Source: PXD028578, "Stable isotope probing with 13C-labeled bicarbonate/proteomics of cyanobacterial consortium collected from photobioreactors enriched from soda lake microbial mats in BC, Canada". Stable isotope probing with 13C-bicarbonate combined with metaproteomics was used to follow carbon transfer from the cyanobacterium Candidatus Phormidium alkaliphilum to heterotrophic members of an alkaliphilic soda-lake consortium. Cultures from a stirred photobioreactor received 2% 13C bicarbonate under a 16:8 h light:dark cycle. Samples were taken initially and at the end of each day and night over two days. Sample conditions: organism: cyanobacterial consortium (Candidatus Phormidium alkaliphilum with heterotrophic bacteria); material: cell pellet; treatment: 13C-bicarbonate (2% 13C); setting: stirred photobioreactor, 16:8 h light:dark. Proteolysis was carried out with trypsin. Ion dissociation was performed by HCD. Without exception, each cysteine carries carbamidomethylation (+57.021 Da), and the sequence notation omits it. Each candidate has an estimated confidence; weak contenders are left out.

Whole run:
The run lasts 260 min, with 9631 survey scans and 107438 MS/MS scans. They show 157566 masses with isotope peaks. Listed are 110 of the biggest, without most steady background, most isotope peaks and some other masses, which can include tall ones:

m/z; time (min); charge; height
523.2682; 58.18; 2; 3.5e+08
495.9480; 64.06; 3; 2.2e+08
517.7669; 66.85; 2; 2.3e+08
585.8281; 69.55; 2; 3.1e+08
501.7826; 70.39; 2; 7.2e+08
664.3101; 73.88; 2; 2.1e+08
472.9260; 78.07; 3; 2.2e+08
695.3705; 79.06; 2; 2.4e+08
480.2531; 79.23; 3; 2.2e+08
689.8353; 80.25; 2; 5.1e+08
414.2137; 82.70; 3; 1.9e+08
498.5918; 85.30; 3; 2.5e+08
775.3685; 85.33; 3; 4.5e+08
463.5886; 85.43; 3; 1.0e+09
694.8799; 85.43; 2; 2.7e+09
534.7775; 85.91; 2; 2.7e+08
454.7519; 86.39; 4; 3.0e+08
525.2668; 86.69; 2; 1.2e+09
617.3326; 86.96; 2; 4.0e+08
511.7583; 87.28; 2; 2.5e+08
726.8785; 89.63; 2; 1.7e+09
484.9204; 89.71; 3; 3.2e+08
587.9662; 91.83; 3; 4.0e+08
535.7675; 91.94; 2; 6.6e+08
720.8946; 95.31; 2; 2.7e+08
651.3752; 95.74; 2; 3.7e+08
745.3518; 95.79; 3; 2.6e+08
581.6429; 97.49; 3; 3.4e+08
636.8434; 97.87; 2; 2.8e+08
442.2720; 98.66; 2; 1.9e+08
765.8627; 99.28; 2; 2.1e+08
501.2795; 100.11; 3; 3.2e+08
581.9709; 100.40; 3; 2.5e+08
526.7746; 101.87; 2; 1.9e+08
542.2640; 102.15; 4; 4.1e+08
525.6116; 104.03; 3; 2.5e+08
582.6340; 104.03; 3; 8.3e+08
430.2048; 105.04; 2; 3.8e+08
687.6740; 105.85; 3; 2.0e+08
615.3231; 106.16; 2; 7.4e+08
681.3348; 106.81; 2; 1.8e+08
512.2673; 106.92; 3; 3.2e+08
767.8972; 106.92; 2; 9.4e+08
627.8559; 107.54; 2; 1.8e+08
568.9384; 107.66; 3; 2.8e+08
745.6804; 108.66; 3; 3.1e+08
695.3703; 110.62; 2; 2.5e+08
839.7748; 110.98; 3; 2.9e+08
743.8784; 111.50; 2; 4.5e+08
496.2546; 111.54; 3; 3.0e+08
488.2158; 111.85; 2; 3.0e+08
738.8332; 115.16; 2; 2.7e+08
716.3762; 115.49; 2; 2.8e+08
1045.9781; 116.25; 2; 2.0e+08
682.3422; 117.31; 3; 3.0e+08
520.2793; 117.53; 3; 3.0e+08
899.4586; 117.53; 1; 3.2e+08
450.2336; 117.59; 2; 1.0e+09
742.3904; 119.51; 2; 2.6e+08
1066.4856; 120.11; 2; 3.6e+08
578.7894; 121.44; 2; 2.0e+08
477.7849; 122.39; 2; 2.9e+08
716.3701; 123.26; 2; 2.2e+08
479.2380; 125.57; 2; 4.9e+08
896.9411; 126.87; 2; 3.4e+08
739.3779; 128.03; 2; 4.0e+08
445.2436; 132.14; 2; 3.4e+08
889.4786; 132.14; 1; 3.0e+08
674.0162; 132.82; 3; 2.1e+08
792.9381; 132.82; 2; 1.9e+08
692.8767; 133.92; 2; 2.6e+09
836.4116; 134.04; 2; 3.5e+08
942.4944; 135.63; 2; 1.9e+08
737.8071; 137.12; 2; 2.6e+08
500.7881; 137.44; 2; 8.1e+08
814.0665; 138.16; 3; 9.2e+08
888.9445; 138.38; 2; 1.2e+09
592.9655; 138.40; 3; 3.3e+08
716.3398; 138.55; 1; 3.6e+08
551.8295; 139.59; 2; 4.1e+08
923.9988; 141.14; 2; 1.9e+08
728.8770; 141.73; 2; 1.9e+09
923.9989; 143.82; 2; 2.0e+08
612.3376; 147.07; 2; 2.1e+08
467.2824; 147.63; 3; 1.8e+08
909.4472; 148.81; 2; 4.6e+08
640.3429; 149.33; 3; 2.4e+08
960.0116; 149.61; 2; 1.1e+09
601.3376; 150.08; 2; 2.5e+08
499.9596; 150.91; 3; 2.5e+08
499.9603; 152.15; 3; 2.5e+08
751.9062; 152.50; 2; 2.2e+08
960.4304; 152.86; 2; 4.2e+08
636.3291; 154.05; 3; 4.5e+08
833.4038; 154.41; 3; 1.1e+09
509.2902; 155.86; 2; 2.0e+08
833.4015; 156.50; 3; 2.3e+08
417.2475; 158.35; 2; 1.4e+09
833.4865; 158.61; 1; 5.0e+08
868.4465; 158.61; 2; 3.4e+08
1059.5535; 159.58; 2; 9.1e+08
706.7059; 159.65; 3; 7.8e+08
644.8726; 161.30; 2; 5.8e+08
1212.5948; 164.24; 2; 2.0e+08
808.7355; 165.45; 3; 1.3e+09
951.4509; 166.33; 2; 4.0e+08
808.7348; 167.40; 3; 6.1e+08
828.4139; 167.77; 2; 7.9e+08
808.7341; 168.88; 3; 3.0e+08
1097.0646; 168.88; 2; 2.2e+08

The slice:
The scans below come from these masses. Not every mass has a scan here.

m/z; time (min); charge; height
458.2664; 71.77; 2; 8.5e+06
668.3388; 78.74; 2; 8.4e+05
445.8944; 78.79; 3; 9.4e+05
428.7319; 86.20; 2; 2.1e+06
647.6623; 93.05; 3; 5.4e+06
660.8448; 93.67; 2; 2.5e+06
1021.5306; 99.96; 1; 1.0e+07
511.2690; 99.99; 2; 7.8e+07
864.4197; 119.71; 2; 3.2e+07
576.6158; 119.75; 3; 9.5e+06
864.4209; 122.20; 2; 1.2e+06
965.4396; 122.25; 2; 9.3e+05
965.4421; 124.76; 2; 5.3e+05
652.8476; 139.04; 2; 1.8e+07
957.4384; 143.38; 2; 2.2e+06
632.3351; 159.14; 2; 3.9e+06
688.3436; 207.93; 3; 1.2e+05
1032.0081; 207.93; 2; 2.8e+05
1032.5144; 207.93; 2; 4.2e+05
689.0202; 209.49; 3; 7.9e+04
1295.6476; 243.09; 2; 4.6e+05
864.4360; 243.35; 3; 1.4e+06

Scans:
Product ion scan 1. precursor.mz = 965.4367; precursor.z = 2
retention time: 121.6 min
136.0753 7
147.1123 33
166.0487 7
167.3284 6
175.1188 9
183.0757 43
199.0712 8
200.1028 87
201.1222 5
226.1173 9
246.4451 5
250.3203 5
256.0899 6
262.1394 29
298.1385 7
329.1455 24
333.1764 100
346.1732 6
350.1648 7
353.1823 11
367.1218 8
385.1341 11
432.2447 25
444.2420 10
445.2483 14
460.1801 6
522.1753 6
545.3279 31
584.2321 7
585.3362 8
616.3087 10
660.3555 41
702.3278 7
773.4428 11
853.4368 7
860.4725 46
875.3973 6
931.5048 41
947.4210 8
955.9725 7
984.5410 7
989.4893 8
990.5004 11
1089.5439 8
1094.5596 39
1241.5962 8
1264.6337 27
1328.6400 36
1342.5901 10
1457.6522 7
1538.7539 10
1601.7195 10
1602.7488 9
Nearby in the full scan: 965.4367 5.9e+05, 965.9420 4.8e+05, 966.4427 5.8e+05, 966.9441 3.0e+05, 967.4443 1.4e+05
Fragment annotation:
  147.1123 y1
  262.1394 y2
  333.1764 y3
  432.2447 y4
  545.3279 y5
  660.3555 y6
  773.4428 y7
  860.4725 y8
  931.5048 y9
  1241.5962 y11
  1328.6400 y12
  200.1028 b2
  329.1455 b3
  1264.6337 y12-64
  183.0757 b2-17
  584.2321 b6-18
  201.1222 internal SI
  136.0753 Y immonium
Candidate: AQEGSESM(ox)YASIDLVADK
Confidence: 0.99

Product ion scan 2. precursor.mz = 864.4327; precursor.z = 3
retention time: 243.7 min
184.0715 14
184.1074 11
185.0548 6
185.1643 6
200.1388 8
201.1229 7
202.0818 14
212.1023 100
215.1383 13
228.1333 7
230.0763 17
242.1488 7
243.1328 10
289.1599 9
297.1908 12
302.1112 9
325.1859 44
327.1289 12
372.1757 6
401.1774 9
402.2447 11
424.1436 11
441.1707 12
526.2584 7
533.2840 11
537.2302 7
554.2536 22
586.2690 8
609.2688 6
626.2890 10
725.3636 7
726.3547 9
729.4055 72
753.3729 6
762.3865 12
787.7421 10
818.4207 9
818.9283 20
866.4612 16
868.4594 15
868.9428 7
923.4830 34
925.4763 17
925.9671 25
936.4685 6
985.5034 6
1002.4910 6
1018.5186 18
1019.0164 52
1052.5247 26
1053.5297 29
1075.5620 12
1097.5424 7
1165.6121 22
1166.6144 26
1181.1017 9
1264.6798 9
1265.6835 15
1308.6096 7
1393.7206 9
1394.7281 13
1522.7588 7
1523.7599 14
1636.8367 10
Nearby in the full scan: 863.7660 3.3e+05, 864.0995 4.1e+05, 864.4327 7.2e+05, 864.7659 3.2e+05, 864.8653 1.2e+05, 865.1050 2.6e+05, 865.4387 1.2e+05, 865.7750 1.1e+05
Fragment annotation:
  289.1599 y2
  402.2447 y3
  533.2840 y4
  729.4055 y6
  866.4612 y7
  923.4830 y8
  1052.5247 y9
  1165.6121 y10
  1264.6798 y11
  1393.7206 y12
  1522.7588 y13
  818.4207 y14^2
  925.4763 y16^2
  1018.5186 y17^2
  230.0763 b2
  327.1289 b3
  441.1707 b4
  554.2536 b5
  753.3729 y13-17^2
  424.1436 b4-17
  537.2302 b5-17
  202.0818 a2
  526.2584 a5
  325.1859 internal PNI
  372.1757 internal LEE
  401.1774 internal WDV
  626.2890 internal PNIWD
  725.3636 internal PNIWDV
  818.9283 y14^2 M+1
  1019.0164 y17^2 M+1
  1053.5297 y9 M+1
  1166.6144 y10 M+1
  1265.6835 y11 M+1
  1394.7281 y12 M+1
  1523.7599 y13 M+1
Candidate: NDPNIWDVLEEVIEGHPVMLNR isolated at M+2
Confidence: 0.99

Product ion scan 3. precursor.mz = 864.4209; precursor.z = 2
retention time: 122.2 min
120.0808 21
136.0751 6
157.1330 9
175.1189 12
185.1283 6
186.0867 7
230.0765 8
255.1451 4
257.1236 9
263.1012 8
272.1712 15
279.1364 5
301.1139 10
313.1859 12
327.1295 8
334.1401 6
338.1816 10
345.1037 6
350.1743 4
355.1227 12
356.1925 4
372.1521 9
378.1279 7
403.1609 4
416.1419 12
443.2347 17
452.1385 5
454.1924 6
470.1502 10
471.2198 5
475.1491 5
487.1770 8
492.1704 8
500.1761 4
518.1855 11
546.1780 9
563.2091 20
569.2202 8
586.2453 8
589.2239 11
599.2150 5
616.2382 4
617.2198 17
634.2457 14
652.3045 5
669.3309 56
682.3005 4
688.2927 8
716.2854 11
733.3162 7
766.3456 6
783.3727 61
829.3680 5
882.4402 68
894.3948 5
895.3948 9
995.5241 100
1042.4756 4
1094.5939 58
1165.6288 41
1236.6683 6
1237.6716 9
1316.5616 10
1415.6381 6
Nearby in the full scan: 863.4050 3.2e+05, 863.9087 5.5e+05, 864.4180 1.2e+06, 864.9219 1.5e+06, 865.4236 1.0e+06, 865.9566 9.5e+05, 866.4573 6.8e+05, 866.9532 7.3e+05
Fragment annotation:
  175.1189 y1
  272.1712 y2
  443.2347 y4
  669.3309 y6
  783.3727 y7
  882.4402 y8
  995.5241 y9
  1094.5939 y10
  1165.6288 y11
  1236.6683 y12
  263.1012 b2
  378.1279 b3
  492.1704 b4
  563.2091 b5
  634.2457 b6
  733.3162 b7
  255.1451 y2-17
  652.3045 y6-17
  766.3456 y7-17
  475.1491 b4-17
  546.1780 b5-17
  616.2382 b6-18
  617.2198 b6-17
  716.2854 b7-17
  829.3680 b8-17
  1042.4756 b10-17
  186.0867 internal NA
  230.0765 internal DN
  257.1236 internal NAA
  301.1139 internal DNA
  345.1037 internal DDN
  356.1925 internal NAAV
  372.1521 internal DNAA
  416.1419 internal DDNA
  120.0808 F immonium
Candidate: FDDNAAVIVNPEGNPR
Confidence: 0.99

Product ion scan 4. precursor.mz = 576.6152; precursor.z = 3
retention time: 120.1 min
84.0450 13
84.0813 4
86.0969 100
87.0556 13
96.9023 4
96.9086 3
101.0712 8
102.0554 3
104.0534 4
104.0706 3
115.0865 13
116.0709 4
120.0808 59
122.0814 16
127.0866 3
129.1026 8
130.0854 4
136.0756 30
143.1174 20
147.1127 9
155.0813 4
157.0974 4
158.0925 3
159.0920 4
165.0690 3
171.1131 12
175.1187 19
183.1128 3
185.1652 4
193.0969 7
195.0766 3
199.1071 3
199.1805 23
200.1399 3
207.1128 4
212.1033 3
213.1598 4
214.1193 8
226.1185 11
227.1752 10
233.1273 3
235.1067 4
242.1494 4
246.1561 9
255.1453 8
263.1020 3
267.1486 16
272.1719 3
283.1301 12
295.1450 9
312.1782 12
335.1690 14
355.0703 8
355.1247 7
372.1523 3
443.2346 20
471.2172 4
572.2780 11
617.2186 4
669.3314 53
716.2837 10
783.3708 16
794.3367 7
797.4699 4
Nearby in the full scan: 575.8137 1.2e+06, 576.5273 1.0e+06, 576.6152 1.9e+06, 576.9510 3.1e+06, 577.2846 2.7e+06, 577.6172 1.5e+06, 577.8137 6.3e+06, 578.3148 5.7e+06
Same neutral mass as scan 3, at another charge, but 2 min earlier. The peaks in common include that scan's b2, y1, y2, y4, y6 and y7.
Fragment annotation:
  175.1187 y1
  272.1719 y2
  443.2346 y4
  572.2780 y5
  669.3314 y6
  335.1690 y6^2
  783.3708 y7
  263.1020 b2
  158.0925 y1-17
  255.1453 y2-17
  617.2186 b6-17
  716.2837 b7-17
  235.1067 a2
  143.1174 internal AV-28
  171.1131 internal AV
  185.1652 internal VI-28
  212.1033 internal NP
  213.1598 internal VI
  214.1193 internal VN
  242.1494 internal AAV
  372.1523 internal DNAA
  84.0450 E-18 immonium
  86.0969 L/I immonium
  87.0556 N immonium
  102.0554 E immonium
  120.0808 F immonium
Candidate: FDDNAAVIVNPEGNPR
Confidence: 0.90

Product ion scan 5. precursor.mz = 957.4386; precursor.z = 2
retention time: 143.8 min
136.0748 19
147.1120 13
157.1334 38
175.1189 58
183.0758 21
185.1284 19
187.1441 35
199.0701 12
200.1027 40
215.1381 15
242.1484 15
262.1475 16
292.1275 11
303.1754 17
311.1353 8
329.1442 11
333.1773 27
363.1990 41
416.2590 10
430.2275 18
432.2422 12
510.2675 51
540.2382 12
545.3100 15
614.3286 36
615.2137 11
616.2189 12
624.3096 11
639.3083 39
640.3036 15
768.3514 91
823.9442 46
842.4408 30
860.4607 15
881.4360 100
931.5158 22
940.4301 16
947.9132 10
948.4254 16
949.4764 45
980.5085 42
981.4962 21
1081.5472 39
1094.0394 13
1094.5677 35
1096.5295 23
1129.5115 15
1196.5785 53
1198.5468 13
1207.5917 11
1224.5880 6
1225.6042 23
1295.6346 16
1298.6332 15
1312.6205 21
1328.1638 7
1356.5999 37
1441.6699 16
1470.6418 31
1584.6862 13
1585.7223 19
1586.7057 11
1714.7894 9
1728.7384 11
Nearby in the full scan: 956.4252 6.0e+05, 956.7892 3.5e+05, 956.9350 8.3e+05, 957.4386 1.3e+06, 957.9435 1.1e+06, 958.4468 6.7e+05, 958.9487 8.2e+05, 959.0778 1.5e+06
Relative to scan 1, the neutral mass is about 16.00 Da lighter. The peaks in common include scan 1's b2, b3, y1, y3, y4, y8 and y9. Shifted by that mass: that scan's y11 to 1225.6042, y12 to 1312.6205.
Fragment annotation:
  147.1120 y1
  333.1773 y3
  432.2422 y4
  860.4607 y8
  931.5158 y9
  1094.5677 y10
  1225.6042 y11
  1312.6205 y12
  1441.6699 y13
  1585.7223 y15
  1714.7894 y16
  200.1027 b2
  329.1442 b3
  842.4408 y8-18
  1207.5917 y11-18
  1295.6346 y12-17
  183.0758 b2-17
  311.1353 b3-18
  948.4254 precursor-18^2
  136.0748 Y immonium
Candidate: AQEGSESMYASIDLVADK
Confidence: 0.90

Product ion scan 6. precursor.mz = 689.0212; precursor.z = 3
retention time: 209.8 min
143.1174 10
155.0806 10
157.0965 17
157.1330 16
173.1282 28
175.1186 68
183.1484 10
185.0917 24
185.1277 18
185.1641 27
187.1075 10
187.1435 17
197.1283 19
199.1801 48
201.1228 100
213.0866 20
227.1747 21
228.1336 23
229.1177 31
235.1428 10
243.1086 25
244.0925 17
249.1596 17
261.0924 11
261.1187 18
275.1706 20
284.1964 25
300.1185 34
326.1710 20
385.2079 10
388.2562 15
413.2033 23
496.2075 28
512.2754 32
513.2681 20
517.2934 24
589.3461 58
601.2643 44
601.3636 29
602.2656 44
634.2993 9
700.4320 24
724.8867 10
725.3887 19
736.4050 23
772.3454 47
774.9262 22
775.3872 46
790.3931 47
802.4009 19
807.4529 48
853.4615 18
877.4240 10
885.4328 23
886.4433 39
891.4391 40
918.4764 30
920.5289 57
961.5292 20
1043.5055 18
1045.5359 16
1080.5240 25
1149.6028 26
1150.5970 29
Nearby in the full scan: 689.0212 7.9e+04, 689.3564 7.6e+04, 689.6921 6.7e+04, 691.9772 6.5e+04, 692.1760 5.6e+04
Fragment annotation:
  275.1706 y3
  388.2562 y4
  517.2934 y5
  790.3931 y8
  891.4391 y9
  185.0917 b2
  300.1185 b3
  413.2033 b4
  512.2754 b5
  772.3454 b7
  885.4328 b8
  201.1228 y2-17
  157.0965 a2
  385.2079 a4
  326.1710 internal PDL
  886.4433 b8 M+1
Candidate: SPDLVMEIVSTTTGDELGAK isolated at M+2
Confidence: 0.90

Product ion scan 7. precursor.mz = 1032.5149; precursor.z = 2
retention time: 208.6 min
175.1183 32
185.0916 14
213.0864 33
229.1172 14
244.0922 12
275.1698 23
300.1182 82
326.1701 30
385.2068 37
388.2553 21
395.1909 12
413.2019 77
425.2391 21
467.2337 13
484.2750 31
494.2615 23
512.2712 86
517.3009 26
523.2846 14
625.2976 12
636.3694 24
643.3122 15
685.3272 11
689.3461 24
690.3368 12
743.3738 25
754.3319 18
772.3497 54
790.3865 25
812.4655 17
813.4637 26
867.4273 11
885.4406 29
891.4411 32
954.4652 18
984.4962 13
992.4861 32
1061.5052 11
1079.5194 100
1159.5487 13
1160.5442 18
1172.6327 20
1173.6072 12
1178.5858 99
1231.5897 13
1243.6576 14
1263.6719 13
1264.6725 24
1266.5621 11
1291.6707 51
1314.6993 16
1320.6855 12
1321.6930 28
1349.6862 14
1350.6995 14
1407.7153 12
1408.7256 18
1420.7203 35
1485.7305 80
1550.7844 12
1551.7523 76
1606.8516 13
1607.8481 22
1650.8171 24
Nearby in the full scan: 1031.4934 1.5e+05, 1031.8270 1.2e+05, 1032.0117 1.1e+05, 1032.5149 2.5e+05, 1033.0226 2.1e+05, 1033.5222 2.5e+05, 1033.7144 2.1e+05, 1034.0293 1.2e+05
Fragment annotation:
  275.1698 y3
  388.2553 y4
  517.3009 y5
  689.3461 y7
  790.3865 y8
  891.4411 y9
  992.4861 y10
  1079.5194 y11
  1178.5858 y12
  1291.6707 y13
  1420.7203 y14
  1551.7523 y15
  1650.8171 y16
  185.0916 b2
  300.1182 b3
  413.2019 b4
  512.2712 b5
  643.3122 b6
  772.3497 b7
  885.4406 b8
  984.4962 b9
  1061.5052 y11-18
  395.1909 b4-18
  494.2615 b5-18
  625.2976 b6-18
  754.3319 b7-18
  867.4273 b8-18
  385.2068 a4
  484.2750 a5
  213.0864 internal PD
  229.1172 internal DL
  326.1701 internal PDL
  425.2391 internal PDLV
Candidate: SPDLVMEIVSTTTGDELGAK isolated at M+1
Confidence: 0.99

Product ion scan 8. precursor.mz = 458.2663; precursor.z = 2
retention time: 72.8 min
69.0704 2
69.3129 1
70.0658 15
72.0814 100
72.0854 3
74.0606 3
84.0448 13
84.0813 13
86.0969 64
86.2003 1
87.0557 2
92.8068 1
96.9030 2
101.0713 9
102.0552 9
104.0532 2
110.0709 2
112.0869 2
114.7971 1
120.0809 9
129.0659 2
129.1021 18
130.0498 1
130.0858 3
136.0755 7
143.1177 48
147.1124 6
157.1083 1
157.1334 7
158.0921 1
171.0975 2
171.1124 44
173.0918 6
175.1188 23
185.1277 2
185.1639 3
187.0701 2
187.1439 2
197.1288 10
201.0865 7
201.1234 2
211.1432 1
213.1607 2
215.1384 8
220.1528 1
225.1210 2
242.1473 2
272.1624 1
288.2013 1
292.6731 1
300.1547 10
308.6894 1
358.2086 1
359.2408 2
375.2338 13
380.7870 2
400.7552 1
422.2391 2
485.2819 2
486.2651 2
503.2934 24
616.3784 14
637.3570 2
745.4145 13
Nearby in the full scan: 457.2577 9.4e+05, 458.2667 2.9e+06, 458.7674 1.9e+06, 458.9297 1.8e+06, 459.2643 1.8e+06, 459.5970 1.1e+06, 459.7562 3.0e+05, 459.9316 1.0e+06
Fragment annotation:
  175.1188 y1
  288.2013 y2
  375.2338 y3
  503.2934 y4
  616.3784 y5
  308.6894 y5^2
  745.4145 y6
  171.1124 b2
  300.1547 b3
  157.1083 y1-18
  158.0921 y1-17
  358.2086 y3-17
  485.2819 y4-18
  486.2651 y4-17
  143.1177 a2
  272.1624 a3
  173.0918 internal AE-28
  201.0865 internal AE
  201.1234 internal SL
  242.1473 internal IQ
  72.0814 V immonium
  84.0448 E-18 immonium
  86.0969 L/I immonium
  101.0713 Q immonium
  102.0552 E immonium
  112.0869 R-17 immonium
Candidate: VAEIQSLR
Confidence: 0.99

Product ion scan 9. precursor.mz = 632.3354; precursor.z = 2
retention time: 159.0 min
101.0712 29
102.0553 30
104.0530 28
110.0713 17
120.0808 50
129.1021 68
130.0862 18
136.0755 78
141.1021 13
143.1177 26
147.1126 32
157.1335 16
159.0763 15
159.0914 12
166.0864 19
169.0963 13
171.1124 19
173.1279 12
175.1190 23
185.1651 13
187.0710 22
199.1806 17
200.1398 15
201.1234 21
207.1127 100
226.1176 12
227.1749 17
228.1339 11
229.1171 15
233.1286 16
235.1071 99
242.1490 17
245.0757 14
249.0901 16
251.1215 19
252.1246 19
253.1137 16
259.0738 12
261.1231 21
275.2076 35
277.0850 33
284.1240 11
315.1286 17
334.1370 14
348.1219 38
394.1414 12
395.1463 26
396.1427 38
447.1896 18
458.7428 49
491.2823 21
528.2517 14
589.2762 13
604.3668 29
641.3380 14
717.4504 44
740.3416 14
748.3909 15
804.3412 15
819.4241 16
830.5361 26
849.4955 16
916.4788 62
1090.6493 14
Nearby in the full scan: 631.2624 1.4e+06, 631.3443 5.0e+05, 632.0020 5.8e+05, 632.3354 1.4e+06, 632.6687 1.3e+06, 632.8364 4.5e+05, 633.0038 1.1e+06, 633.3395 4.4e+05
Fragment annotation:
  147.1126 y1
  748.3909 y6
  819.4241 y7
  916.4788 y8
  458.7428 y8^2
  235.1071 b2
  129.1021 y1-18
  130.0862 y1-17
  207.1127 a2
  102.0553 E immonium
  104.0530 M immonium
  136.0755 Y immonium
Candidate: AYLPAMDLIEK
Confidence: 0.99

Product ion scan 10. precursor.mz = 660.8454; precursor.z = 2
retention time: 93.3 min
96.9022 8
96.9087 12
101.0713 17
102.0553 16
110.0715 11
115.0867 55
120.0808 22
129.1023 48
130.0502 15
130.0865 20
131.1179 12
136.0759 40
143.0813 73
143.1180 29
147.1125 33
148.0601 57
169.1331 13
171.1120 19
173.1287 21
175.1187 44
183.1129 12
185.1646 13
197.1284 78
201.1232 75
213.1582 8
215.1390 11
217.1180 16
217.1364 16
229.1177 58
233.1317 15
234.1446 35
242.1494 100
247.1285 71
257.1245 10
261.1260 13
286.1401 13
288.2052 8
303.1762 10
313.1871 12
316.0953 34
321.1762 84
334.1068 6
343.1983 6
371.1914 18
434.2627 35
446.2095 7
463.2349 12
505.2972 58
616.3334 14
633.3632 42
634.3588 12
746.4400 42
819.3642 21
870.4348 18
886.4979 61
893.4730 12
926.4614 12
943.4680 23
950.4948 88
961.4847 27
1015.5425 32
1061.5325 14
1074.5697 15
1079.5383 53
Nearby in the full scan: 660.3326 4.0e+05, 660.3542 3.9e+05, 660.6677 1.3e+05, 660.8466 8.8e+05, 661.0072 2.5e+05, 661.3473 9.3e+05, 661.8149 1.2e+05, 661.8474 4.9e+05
Fragment annotation:
  147.1125 y1
  234.1446 y2
  321.1762 y3
  434.2627 y4
  505.2972 y5
  746.4400 y7
  893.4730 y8
  950.4948 y9
  1079.5383 y10
  143.0813 b2
  242.1494 b3
  371.1914 b4
  129.1023 y1-18
  130.0865 y1-17
  217.1180 y2-17
  616.3334 y6-17
  886.4979 y9-64
  1015.5425 y10-64
  1061.5325 y10-18
  115.0867 a2
  343.1983 a4
  143.1180 internal AV-28
  171.1120 internal AV
  173.1287 internal LS-28
  183.1129 internal LS-18
  201.1232 internal LS
  229.1177 internal VE
  233.1317 internal M(ox)L-28
  261.1260 internal M(ox)L
  286.1401 internal VEG
  313.1871 internal LQA
  316.0953 internal EGM(ox)-18
  334.1068 internal EGM(ox)
  446.2095 internal GM(ox)LQ
  101.0713 Q immonium
  102.0553 E immonium
Candidate: AAVEGM(ox)LQALSSK
Confidence: 0.99

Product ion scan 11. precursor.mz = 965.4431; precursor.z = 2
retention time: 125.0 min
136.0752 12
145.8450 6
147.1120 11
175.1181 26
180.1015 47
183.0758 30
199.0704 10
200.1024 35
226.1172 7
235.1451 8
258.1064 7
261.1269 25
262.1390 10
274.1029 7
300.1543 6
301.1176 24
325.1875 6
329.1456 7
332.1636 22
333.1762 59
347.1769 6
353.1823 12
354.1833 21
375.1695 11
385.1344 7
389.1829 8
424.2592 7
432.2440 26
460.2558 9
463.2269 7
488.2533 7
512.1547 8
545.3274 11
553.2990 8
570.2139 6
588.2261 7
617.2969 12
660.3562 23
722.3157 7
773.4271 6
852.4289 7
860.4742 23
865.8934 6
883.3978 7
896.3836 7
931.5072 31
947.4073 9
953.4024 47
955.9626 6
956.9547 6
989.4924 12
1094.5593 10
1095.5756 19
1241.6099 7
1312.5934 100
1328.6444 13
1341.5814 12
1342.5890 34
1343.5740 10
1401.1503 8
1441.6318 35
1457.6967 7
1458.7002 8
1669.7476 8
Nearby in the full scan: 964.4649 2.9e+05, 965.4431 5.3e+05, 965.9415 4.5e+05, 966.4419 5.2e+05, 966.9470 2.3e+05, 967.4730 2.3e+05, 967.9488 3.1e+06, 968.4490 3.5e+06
Same precursor as scan 1, but 3 min later. Shared peaks include that scan's y4, y5, y6, y7, y8, y9, y11 and y12.
Fragment annotation:
  147.1120 y1
  262.1390 y2
  333.1762 y3
  432.2440 y4
  545.3274 y5
  660.3562 y6
  773.4271 y7
  860.4742 y8
  931.5072 y9
  1094.5593 y10
  1241.6099 y11
  1328.6444 y12
  1457.6967 y13
  865.8934 y16^2
  200.1024 b2
  329.1456 b3
  183.0758 b2-17
  274.1029 internal EGS
  136.0752 Y immonium
  1458.7002 y13 M+1
Candidate: AQEGSESM(ox)YASIDLVADK
Confidence: 0.99

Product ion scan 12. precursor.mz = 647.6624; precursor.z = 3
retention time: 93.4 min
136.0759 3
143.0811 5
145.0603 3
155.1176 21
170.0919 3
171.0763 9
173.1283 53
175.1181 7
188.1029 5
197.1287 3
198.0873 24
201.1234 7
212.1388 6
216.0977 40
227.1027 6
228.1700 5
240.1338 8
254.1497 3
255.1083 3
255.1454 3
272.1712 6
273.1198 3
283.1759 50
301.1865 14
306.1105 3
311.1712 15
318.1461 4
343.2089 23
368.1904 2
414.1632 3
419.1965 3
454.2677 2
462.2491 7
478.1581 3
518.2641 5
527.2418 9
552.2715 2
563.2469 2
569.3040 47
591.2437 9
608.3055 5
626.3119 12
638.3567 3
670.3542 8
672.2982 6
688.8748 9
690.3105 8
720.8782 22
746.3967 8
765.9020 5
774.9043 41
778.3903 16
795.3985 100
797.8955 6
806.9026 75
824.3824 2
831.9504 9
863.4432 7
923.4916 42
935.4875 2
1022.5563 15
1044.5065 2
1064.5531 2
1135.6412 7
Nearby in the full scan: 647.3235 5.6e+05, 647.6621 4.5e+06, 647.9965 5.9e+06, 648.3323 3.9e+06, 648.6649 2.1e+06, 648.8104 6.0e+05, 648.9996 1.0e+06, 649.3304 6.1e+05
Fragment annotation: -
Candidate: unidentified

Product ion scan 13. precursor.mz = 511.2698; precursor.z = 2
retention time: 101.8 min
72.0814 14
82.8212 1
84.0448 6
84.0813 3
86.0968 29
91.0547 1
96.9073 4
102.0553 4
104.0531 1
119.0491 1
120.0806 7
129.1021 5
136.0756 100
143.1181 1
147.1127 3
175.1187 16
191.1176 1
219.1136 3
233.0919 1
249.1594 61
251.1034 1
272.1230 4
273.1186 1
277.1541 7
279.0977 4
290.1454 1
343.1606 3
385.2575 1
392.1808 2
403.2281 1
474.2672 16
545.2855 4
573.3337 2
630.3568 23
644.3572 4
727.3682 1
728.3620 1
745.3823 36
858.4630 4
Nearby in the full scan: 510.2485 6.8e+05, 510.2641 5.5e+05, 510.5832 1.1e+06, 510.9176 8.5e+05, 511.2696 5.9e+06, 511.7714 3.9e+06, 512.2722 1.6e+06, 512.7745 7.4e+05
Fragment annotation:
  175.1187 y1
  290.1454 y2
  403.2281 y3
  474.2672 y4
  573.3337 y5
  630.3568 y6
  745.3823 y7
  858.4630 y8
  277.1541 b2
  392.1808 b3
  273.1186 y2-17
  727.3682 y7-18
  728.3620 y7-17
  249.1594 a2
  272.1230 internal DGV
  343.1606 internal DGVA
  72.0814 V immonium
  86.0968 L/I immonium
  136.0756 Y immonium
Candidate: YLDGVAIDR
Confidence: 0.99

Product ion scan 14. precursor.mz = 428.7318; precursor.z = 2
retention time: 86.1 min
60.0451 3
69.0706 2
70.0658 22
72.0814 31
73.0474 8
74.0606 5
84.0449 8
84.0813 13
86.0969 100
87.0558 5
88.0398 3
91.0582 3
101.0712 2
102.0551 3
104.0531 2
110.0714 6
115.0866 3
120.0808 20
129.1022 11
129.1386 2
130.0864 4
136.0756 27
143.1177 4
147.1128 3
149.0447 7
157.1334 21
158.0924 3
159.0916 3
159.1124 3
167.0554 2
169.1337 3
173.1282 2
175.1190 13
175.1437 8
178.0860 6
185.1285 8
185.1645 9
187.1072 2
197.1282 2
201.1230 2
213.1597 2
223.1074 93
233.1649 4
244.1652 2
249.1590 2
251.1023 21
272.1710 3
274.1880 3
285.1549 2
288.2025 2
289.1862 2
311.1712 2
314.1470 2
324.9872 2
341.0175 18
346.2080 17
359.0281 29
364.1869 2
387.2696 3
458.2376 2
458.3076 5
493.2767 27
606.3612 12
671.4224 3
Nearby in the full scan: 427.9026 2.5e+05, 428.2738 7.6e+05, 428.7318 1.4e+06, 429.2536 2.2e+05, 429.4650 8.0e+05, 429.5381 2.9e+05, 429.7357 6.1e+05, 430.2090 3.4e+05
Fragment annotation:
  147.1128 y1
  346.2080 y3
  493.2767 y4
  201.1230 b2
  364.1869 b3
  129.1022 y1-18
  130.0864 y1-17
  173.1282 a2
  60.0451 S immonium
  84.0449 Q-17 immonium
  84.0813 K-17 immonium
  86.0969 L/I immonium
  101.0712 Q immonium
  120.0808 F immonium
  136.0756 Y immonium
Candidate: LSYFAQK
Confidence: 0.75

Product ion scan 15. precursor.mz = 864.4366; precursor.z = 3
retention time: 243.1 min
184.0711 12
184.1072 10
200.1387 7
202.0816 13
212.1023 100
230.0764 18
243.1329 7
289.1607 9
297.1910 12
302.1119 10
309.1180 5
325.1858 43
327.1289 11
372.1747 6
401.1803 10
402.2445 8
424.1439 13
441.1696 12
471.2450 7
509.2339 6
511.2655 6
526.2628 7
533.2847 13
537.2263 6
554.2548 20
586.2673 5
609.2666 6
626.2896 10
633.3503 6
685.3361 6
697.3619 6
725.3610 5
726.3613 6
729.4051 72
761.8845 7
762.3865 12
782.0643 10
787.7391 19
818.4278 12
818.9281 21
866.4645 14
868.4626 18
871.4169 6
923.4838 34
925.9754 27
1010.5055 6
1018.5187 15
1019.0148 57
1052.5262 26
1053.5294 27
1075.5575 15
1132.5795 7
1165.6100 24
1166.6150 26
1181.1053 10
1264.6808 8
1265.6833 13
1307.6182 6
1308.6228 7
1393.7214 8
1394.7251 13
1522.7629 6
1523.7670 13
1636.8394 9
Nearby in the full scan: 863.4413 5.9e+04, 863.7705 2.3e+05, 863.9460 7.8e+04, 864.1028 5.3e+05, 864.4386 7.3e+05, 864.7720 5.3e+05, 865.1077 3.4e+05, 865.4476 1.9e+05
Fragment annotation:
  289.1607 y2
  402.2445 y3
  533.2847 y4
  729.4051 y6
  866.4645 y7
  923.4838 y8
  1052.5262 y9
  1165.6100 y10
  1264.6808 y11
  1393.7214 y12
  697.3619 y12^2
  1522.7629 y13
  761.8845 y13^2
  818.4278 y14^2
  1018.5187 y17^2
  230.0764 b2
  327.1289 b3
  441.1696 b4
  554.2548 b5
  309.1180 b3-18
  424.1439 b4-17
  537.2263 b5-17
  202.0816 a2
  526.2628 a5
  325.1858 internal PNI
  372.1747 internal LEE
  401.1803 internal WDV
  471.2450 internal VLEE
  511.2655 internal PNIW
  626.2896 internal PNIWD
  725.3610 internal PNIWDV
  726.3613 internal PNIWDV M+1
  762.3865 y13^2 M+1
  818.9281 y14^2 M+1
  1019.0148 y17^2 M+1
  1053.5294 y9 M+1
  1166.6150 y10 M+1
  1265.6833 y11 M+1
  1394.7251 y12 M+1
  1523.7670 y13 M+1
Candidate: NDPNIWDVLEEVIEGHPVMLNR isolated at M+2
Confidence: 0.99

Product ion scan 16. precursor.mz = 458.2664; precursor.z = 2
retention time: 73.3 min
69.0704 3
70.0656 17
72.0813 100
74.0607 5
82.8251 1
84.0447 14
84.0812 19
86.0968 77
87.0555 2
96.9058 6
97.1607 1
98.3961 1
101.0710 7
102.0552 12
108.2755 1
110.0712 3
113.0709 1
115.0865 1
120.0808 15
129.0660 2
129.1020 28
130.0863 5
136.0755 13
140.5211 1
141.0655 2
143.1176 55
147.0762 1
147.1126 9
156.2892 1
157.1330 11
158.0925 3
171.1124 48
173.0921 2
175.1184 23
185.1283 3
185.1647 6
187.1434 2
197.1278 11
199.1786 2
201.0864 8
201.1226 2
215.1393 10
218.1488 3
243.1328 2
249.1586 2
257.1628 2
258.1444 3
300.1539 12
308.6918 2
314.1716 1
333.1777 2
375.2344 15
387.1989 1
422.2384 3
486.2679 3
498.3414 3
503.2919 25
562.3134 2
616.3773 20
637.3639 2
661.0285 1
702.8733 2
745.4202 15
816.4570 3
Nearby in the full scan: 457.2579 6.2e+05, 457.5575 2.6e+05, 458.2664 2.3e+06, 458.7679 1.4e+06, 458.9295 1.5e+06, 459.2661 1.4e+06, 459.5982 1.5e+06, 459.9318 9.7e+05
Same precursor as scan 8. Recurring here: that scan's b2, b3, y1, y3, y4, y5, y5^2 and y6.
Fragment annotation:
  175.1184 y1
  375.2344 y3
  503.2919 y4
  616.3773 y5
  308.6918 y5^2
  745.4202 y6
  816.4570 y7
  171.1124 b2
  300.1539 b3
  158.0925 y1-17
  486.2679 y4-17
  143.1176 a2
  173.0921 internal AE-28
  201.0864 internal AE
  201.1226 internal SL
  215.1393 internal EI-28
  243.1328 internal EI
  314.1716 internal AEI
  72.0813 V immonium
  84.0447 E-18 immonium
  86.0968 L/I immonium
  101.0710 Q immonium
  102.0552 E immonium
Candidate: VAEIQSLR
Confidence: 0.99

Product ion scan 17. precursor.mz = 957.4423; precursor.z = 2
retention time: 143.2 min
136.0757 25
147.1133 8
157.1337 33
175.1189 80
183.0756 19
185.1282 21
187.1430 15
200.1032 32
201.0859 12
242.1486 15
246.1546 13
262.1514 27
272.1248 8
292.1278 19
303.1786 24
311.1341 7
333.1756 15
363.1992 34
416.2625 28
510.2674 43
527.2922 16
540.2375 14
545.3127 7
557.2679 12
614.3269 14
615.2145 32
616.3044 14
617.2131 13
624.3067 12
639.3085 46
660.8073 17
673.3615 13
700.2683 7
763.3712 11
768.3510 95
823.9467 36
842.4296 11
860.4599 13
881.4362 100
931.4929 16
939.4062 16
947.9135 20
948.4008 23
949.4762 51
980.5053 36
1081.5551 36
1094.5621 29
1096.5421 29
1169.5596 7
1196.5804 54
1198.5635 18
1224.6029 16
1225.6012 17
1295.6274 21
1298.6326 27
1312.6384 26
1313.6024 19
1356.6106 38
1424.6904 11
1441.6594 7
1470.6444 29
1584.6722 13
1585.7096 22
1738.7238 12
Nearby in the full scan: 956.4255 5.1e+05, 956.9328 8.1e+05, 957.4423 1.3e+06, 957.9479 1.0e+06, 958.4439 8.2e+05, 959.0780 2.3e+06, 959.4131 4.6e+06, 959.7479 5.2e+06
The same precursor as scan 5. The peaks in common include scan 5's y1, y3, y8, y10, y11, y12, y13 and y15.
Fragment annotation:
  147.1133 y1
  333.1756 y3
  860.4599 y8
  931.4929 y9
  1094.5621 y10
  1225.6012 y11
  1312.6384 y12
  1441.6594 y13
  1585.7096 y15
  200.1032 b2
  1295.6274 y12-17
  183.0756 b2-17
  311.1341 b3-18
  136.0757 Y immonium
Candidate: AQEGSESMYASIDLVADK
Confidence: 0.99

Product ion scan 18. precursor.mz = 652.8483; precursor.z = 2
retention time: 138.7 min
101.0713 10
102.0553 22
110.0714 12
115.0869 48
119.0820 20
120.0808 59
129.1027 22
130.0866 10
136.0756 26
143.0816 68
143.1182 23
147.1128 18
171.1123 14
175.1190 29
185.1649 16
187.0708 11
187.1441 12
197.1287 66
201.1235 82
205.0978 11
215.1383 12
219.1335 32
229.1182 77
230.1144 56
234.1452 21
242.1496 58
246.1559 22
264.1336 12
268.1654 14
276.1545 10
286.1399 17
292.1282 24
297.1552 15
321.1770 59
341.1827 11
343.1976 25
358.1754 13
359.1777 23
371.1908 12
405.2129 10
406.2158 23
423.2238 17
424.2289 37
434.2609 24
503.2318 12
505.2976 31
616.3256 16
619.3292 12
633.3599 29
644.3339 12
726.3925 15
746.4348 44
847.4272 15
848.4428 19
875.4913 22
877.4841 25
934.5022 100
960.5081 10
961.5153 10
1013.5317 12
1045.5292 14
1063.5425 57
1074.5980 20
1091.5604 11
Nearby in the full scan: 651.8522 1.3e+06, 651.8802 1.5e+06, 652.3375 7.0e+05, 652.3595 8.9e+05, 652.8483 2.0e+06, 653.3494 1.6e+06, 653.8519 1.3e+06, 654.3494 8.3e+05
Against scan 10, this peptide measures about 15.99 Da lighter. Shared peaks include that scan's b3, b4, y1, y2, y3, y4, y5 and y7. Moved by the same mass: that scan's y8 to 877.4841, y9 to 934.5022, y10 to 1063.5425.
Fragment annotation:
  147.1128 y1
  234.1452 y2
  321.1770 y3
  434.2609 y4
  505.2976 y5
  633.3599 y6
  746.4348 y7
  877.4841 y8
  934.5022 y9
  1063.5425 y10
  143.0816 b2
  242.1496 b3
  371.1908 b4
  129.1027 y1-18
  130.0866 y1-17
  616.3256 y6-17
  1045.5292 y10-18
  115.0869 a2
  343.1976 a4
  644.3339 precursor-17^2
  286.1399 internal VEG
  101.0713 Q immonium
  102.0553 E immonium
Candidate: AAVEGMLQALSSK
Confidence: 0.99

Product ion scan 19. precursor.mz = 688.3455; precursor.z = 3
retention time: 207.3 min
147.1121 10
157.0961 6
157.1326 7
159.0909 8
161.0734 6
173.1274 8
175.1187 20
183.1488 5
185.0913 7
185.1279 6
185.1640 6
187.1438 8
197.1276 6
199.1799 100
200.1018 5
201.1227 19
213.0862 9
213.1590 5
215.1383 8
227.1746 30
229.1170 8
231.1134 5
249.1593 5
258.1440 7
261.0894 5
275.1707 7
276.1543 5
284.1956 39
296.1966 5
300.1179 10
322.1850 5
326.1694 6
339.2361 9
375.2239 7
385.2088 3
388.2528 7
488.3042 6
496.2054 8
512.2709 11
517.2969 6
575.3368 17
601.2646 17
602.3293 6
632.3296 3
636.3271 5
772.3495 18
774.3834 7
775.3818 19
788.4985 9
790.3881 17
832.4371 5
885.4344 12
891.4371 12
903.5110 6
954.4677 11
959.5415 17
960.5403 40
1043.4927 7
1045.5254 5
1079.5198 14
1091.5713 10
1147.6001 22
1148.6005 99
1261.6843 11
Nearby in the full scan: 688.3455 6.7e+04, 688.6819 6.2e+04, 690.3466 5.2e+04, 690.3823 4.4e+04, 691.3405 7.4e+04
Fragment annotation:
  147.1121 y1
  275.1707 y3
  388.2528 y4
  517.2969 y5
  632.3296 y6
  790.3881 y8
  891.4371 y9
  1079.5198 y11
  185.0913 b2
  300.1179 b3
  512.2709 b5
  772.3495 b7
  885.4344 b8
  201.1227 y2-17
  258.1440 y3-17
  157.0961 a2
Candidate: SPDLVMEIVSTTTGDELGAK
Confidence: 0.99

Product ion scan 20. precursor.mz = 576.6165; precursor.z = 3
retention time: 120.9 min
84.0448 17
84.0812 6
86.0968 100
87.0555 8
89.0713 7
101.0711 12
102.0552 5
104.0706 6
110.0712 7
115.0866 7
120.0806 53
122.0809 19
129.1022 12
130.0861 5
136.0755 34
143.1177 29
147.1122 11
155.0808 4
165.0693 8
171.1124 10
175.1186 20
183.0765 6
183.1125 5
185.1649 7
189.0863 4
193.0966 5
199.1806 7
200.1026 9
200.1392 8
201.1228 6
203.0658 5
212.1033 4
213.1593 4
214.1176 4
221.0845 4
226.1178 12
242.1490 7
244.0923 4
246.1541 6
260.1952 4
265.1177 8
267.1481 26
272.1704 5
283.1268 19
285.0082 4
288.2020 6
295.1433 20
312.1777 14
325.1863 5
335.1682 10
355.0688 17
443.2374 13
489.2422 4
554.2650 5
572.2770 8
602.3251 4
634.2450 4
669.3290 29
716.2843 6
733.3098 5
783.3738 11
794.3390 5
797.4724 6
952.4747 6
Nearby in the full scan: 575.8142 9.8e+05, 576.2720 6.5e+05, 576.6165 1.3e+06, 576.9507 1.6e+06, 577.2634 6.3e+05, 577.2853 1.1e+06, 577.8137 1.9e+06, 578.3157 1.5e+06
The same neutral mass as scan 3, at another charge. Recurring here: scan 3's b6, b7, y1, y2, y4, y6 and y7.
Fragment annotation:
  175.1186 y1
  272.1704 y2
  443.2374 y4
  572.2770 y5
  669.3290 y6
  335.1682 y6^2
  783.3738 y7
  634.2450 b6
  733.3098 b7
  554.2650 y5-18
  716.2843 b7-17
  242.1490 internal AAV
  84.0448 E-18 immonium
  86.0968 L/I immonium
  87.0555 N immonium
  102.0552 E immonium
  120.0806 F immonium
Candidate: FDDNAAVIVNPEGNPR
Confidence: 0.99

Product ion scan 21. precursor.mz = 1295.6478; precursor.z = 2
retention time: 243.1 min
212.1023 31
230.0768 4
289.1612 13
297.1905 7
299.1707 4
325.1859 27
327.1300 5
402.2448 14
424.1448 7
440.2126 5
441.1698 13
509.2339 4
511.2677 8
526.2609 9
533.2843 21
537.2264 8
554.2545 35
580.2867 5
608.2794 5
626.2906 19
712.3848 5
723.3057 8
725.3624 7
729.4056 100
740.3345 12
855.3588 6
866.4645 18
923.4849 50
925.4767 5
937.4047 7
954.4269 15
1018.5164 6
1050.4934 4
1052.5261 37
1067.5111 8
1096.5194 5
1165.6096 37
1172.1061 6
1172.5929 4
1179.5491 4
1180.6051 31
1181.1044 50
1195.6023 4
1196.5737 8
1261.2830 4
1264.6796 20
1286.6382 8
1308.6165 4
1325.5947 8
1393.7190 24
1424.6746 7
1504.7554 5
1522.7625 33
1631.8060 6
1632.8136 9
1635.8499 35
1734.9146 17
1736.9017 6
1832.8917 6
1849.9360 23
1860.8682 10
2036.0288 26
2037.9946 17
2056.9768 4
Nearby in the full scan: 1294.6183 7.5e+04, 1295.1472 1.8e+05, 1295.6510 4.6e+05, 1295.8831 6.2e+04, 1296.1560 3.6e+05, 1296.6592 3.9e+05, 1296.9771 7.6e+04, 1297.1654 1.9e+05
Fragment annotation:
  289.1612 y2
  402.2448 y3
  533.2843 y4
  729.4056 y6
  866.4645 y7
  923.4849 y8
  1052.5261 y9
  1165.6096 y10
  1264.6796 y11
  1393.7190 y12
  1522.7625 y13
  1635.8499 y14
  1734.9146 y15
  1849.9360 y16
  925.4767 y16^2
  2036.0288 y17
  1018.5164 y17^2
  1180.6051 y20^2
  230.0768 b2
  327.1300 b3
  441.1698 b4
  554.2545 b5
  740.3345 b6
  855.3588 b7
  954.4269 b8
  1067.5111 b9
  1325.5947 b11
  1424.6746 b12
  1860.8682 b16
  2056.9768 b18
  712.3848 y6-17
  1504.7554 y13-18
  424.1448 b4-17
  537.2264 b5-17
  723.3057 b6-17
  937.4047 b8-17
  1050.4934 b9-17
  526.2609 a5
  212.1023 internal PN
  325.1859 internal PNI
  440.2126 internal DPNI
  511.2677 internal PNIW
  626.2906 internal PNIWD
  725.3624 internal PNIWDV
  1181.1044 y20^2 M+1
Candidate: NDPNIWDVLEEVIEGHPVMLNR isolated at M+1
Confidence: 0.99

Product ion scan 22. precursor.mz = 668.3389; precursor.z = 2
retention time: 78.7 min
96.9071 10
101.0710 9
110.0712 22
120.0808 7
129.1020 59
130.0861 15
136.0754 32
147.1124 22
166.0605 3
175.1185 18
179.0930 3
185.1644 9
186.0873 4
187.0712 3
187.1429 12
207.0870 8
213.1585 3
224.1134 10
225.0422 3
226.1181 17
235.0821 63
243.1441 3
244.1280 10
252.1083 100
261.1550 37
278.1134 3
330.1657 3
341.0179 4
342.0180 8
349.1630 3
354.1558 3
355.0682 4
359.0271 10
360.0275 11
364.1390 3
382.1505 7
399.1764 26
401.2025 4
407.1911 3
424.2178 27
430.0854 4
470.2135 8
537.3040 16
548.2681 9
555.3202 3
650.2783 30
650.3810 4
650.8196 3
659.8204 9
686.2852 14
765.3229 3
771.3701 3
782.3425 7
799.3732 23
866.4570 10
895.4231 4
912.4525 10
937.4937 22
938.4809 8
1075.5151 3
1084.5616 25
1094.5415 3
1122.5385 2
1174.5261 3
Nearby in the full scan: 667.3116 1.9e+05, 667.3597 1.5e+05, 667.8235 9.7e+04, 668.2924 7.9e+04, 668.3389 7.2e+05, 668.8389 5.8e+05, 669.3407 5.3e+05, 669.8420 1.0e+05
Fragment annotation:
  147.1124 y1
  261.1550 y2
  424.2178 y3
  537.3040 y4
  650.3810 y5
  866.4570 y7
  937.4937 y8
  1084.5616 y9
  252.1083 b2
  399.1764 b3
  470.2135 b4
  686.2852 b6
  799.3732 b7
  912.4525 b8
  1075.5151 b9
  129.1020 y1-18
  130.0861 y1-17
  243.1441 y2-18
  244.1280 y2-17
  407.1911 y3-17
  235.0821 b2-17
  382.1505 b3-17
  782.3425 b7-17
  895.4231 b8-17
  224.1134 a2
  659.8204 precursor-17^2
  278.1134 internal YN
  330.1657 internal SEI
  401.2025 internal ASEI
  110.0712 H immonium
  120.0808 F immonium
  136.0754 Y immonium
Candidate: NHFASEIIYNK
Confidence: 0.99

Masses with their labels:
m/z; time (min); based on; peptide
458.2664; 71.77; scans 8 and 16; VAEIQSLR
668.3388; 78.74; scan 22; NHFASEIIYNK
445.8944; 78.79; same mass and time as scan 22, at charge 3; NHFASEIIYNK
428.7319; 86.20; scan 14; LSYFAQK (uncertain)
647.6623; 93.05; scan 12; unlabelled
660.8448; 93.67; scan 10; AAVEGM(ox)LQALSSK
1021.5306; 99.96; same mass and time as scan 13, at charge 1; YLDGVAIDR
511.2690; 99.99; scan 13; YLDGVAIDR
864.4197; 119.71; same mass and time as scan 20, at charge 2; FDDNAAVIVNPEGNPR
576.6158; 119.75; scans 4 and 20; FDDNAAVIVNPEGNPR
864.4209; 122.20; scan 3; FDDNAAVIVNPEGNPR
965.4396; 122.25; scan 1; AQEGSESM(ox)YASIDLVADK
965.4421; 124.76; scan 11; AQEGSESM(ox)YASIDLVADK
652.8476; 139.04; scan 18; AAVEGMLQALSSK
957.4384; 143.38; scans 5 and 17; AQEGSESMYASIDLVADK
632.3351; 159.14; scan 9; AYLPAMDLIEK
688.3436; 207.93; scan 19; SPDLVMEIVSTTTGDELGAK
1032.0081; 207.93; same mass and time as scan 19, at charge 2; SPDLVMEIVSTTTGDELGAK
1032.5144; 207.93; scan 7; SPDLVMEIVSTTTGDELGAK isolated at M+1
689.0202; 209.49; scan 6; SPDLVMEIVSTTTGDELGAK isolated at M+2
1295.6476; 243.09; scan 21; NDPNIWDVLEEVIEGHPVMLNR isolated at M+1
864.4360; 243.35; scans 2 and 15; NDPNIWDVLEEVIEGHPVMLNR isolated at M+2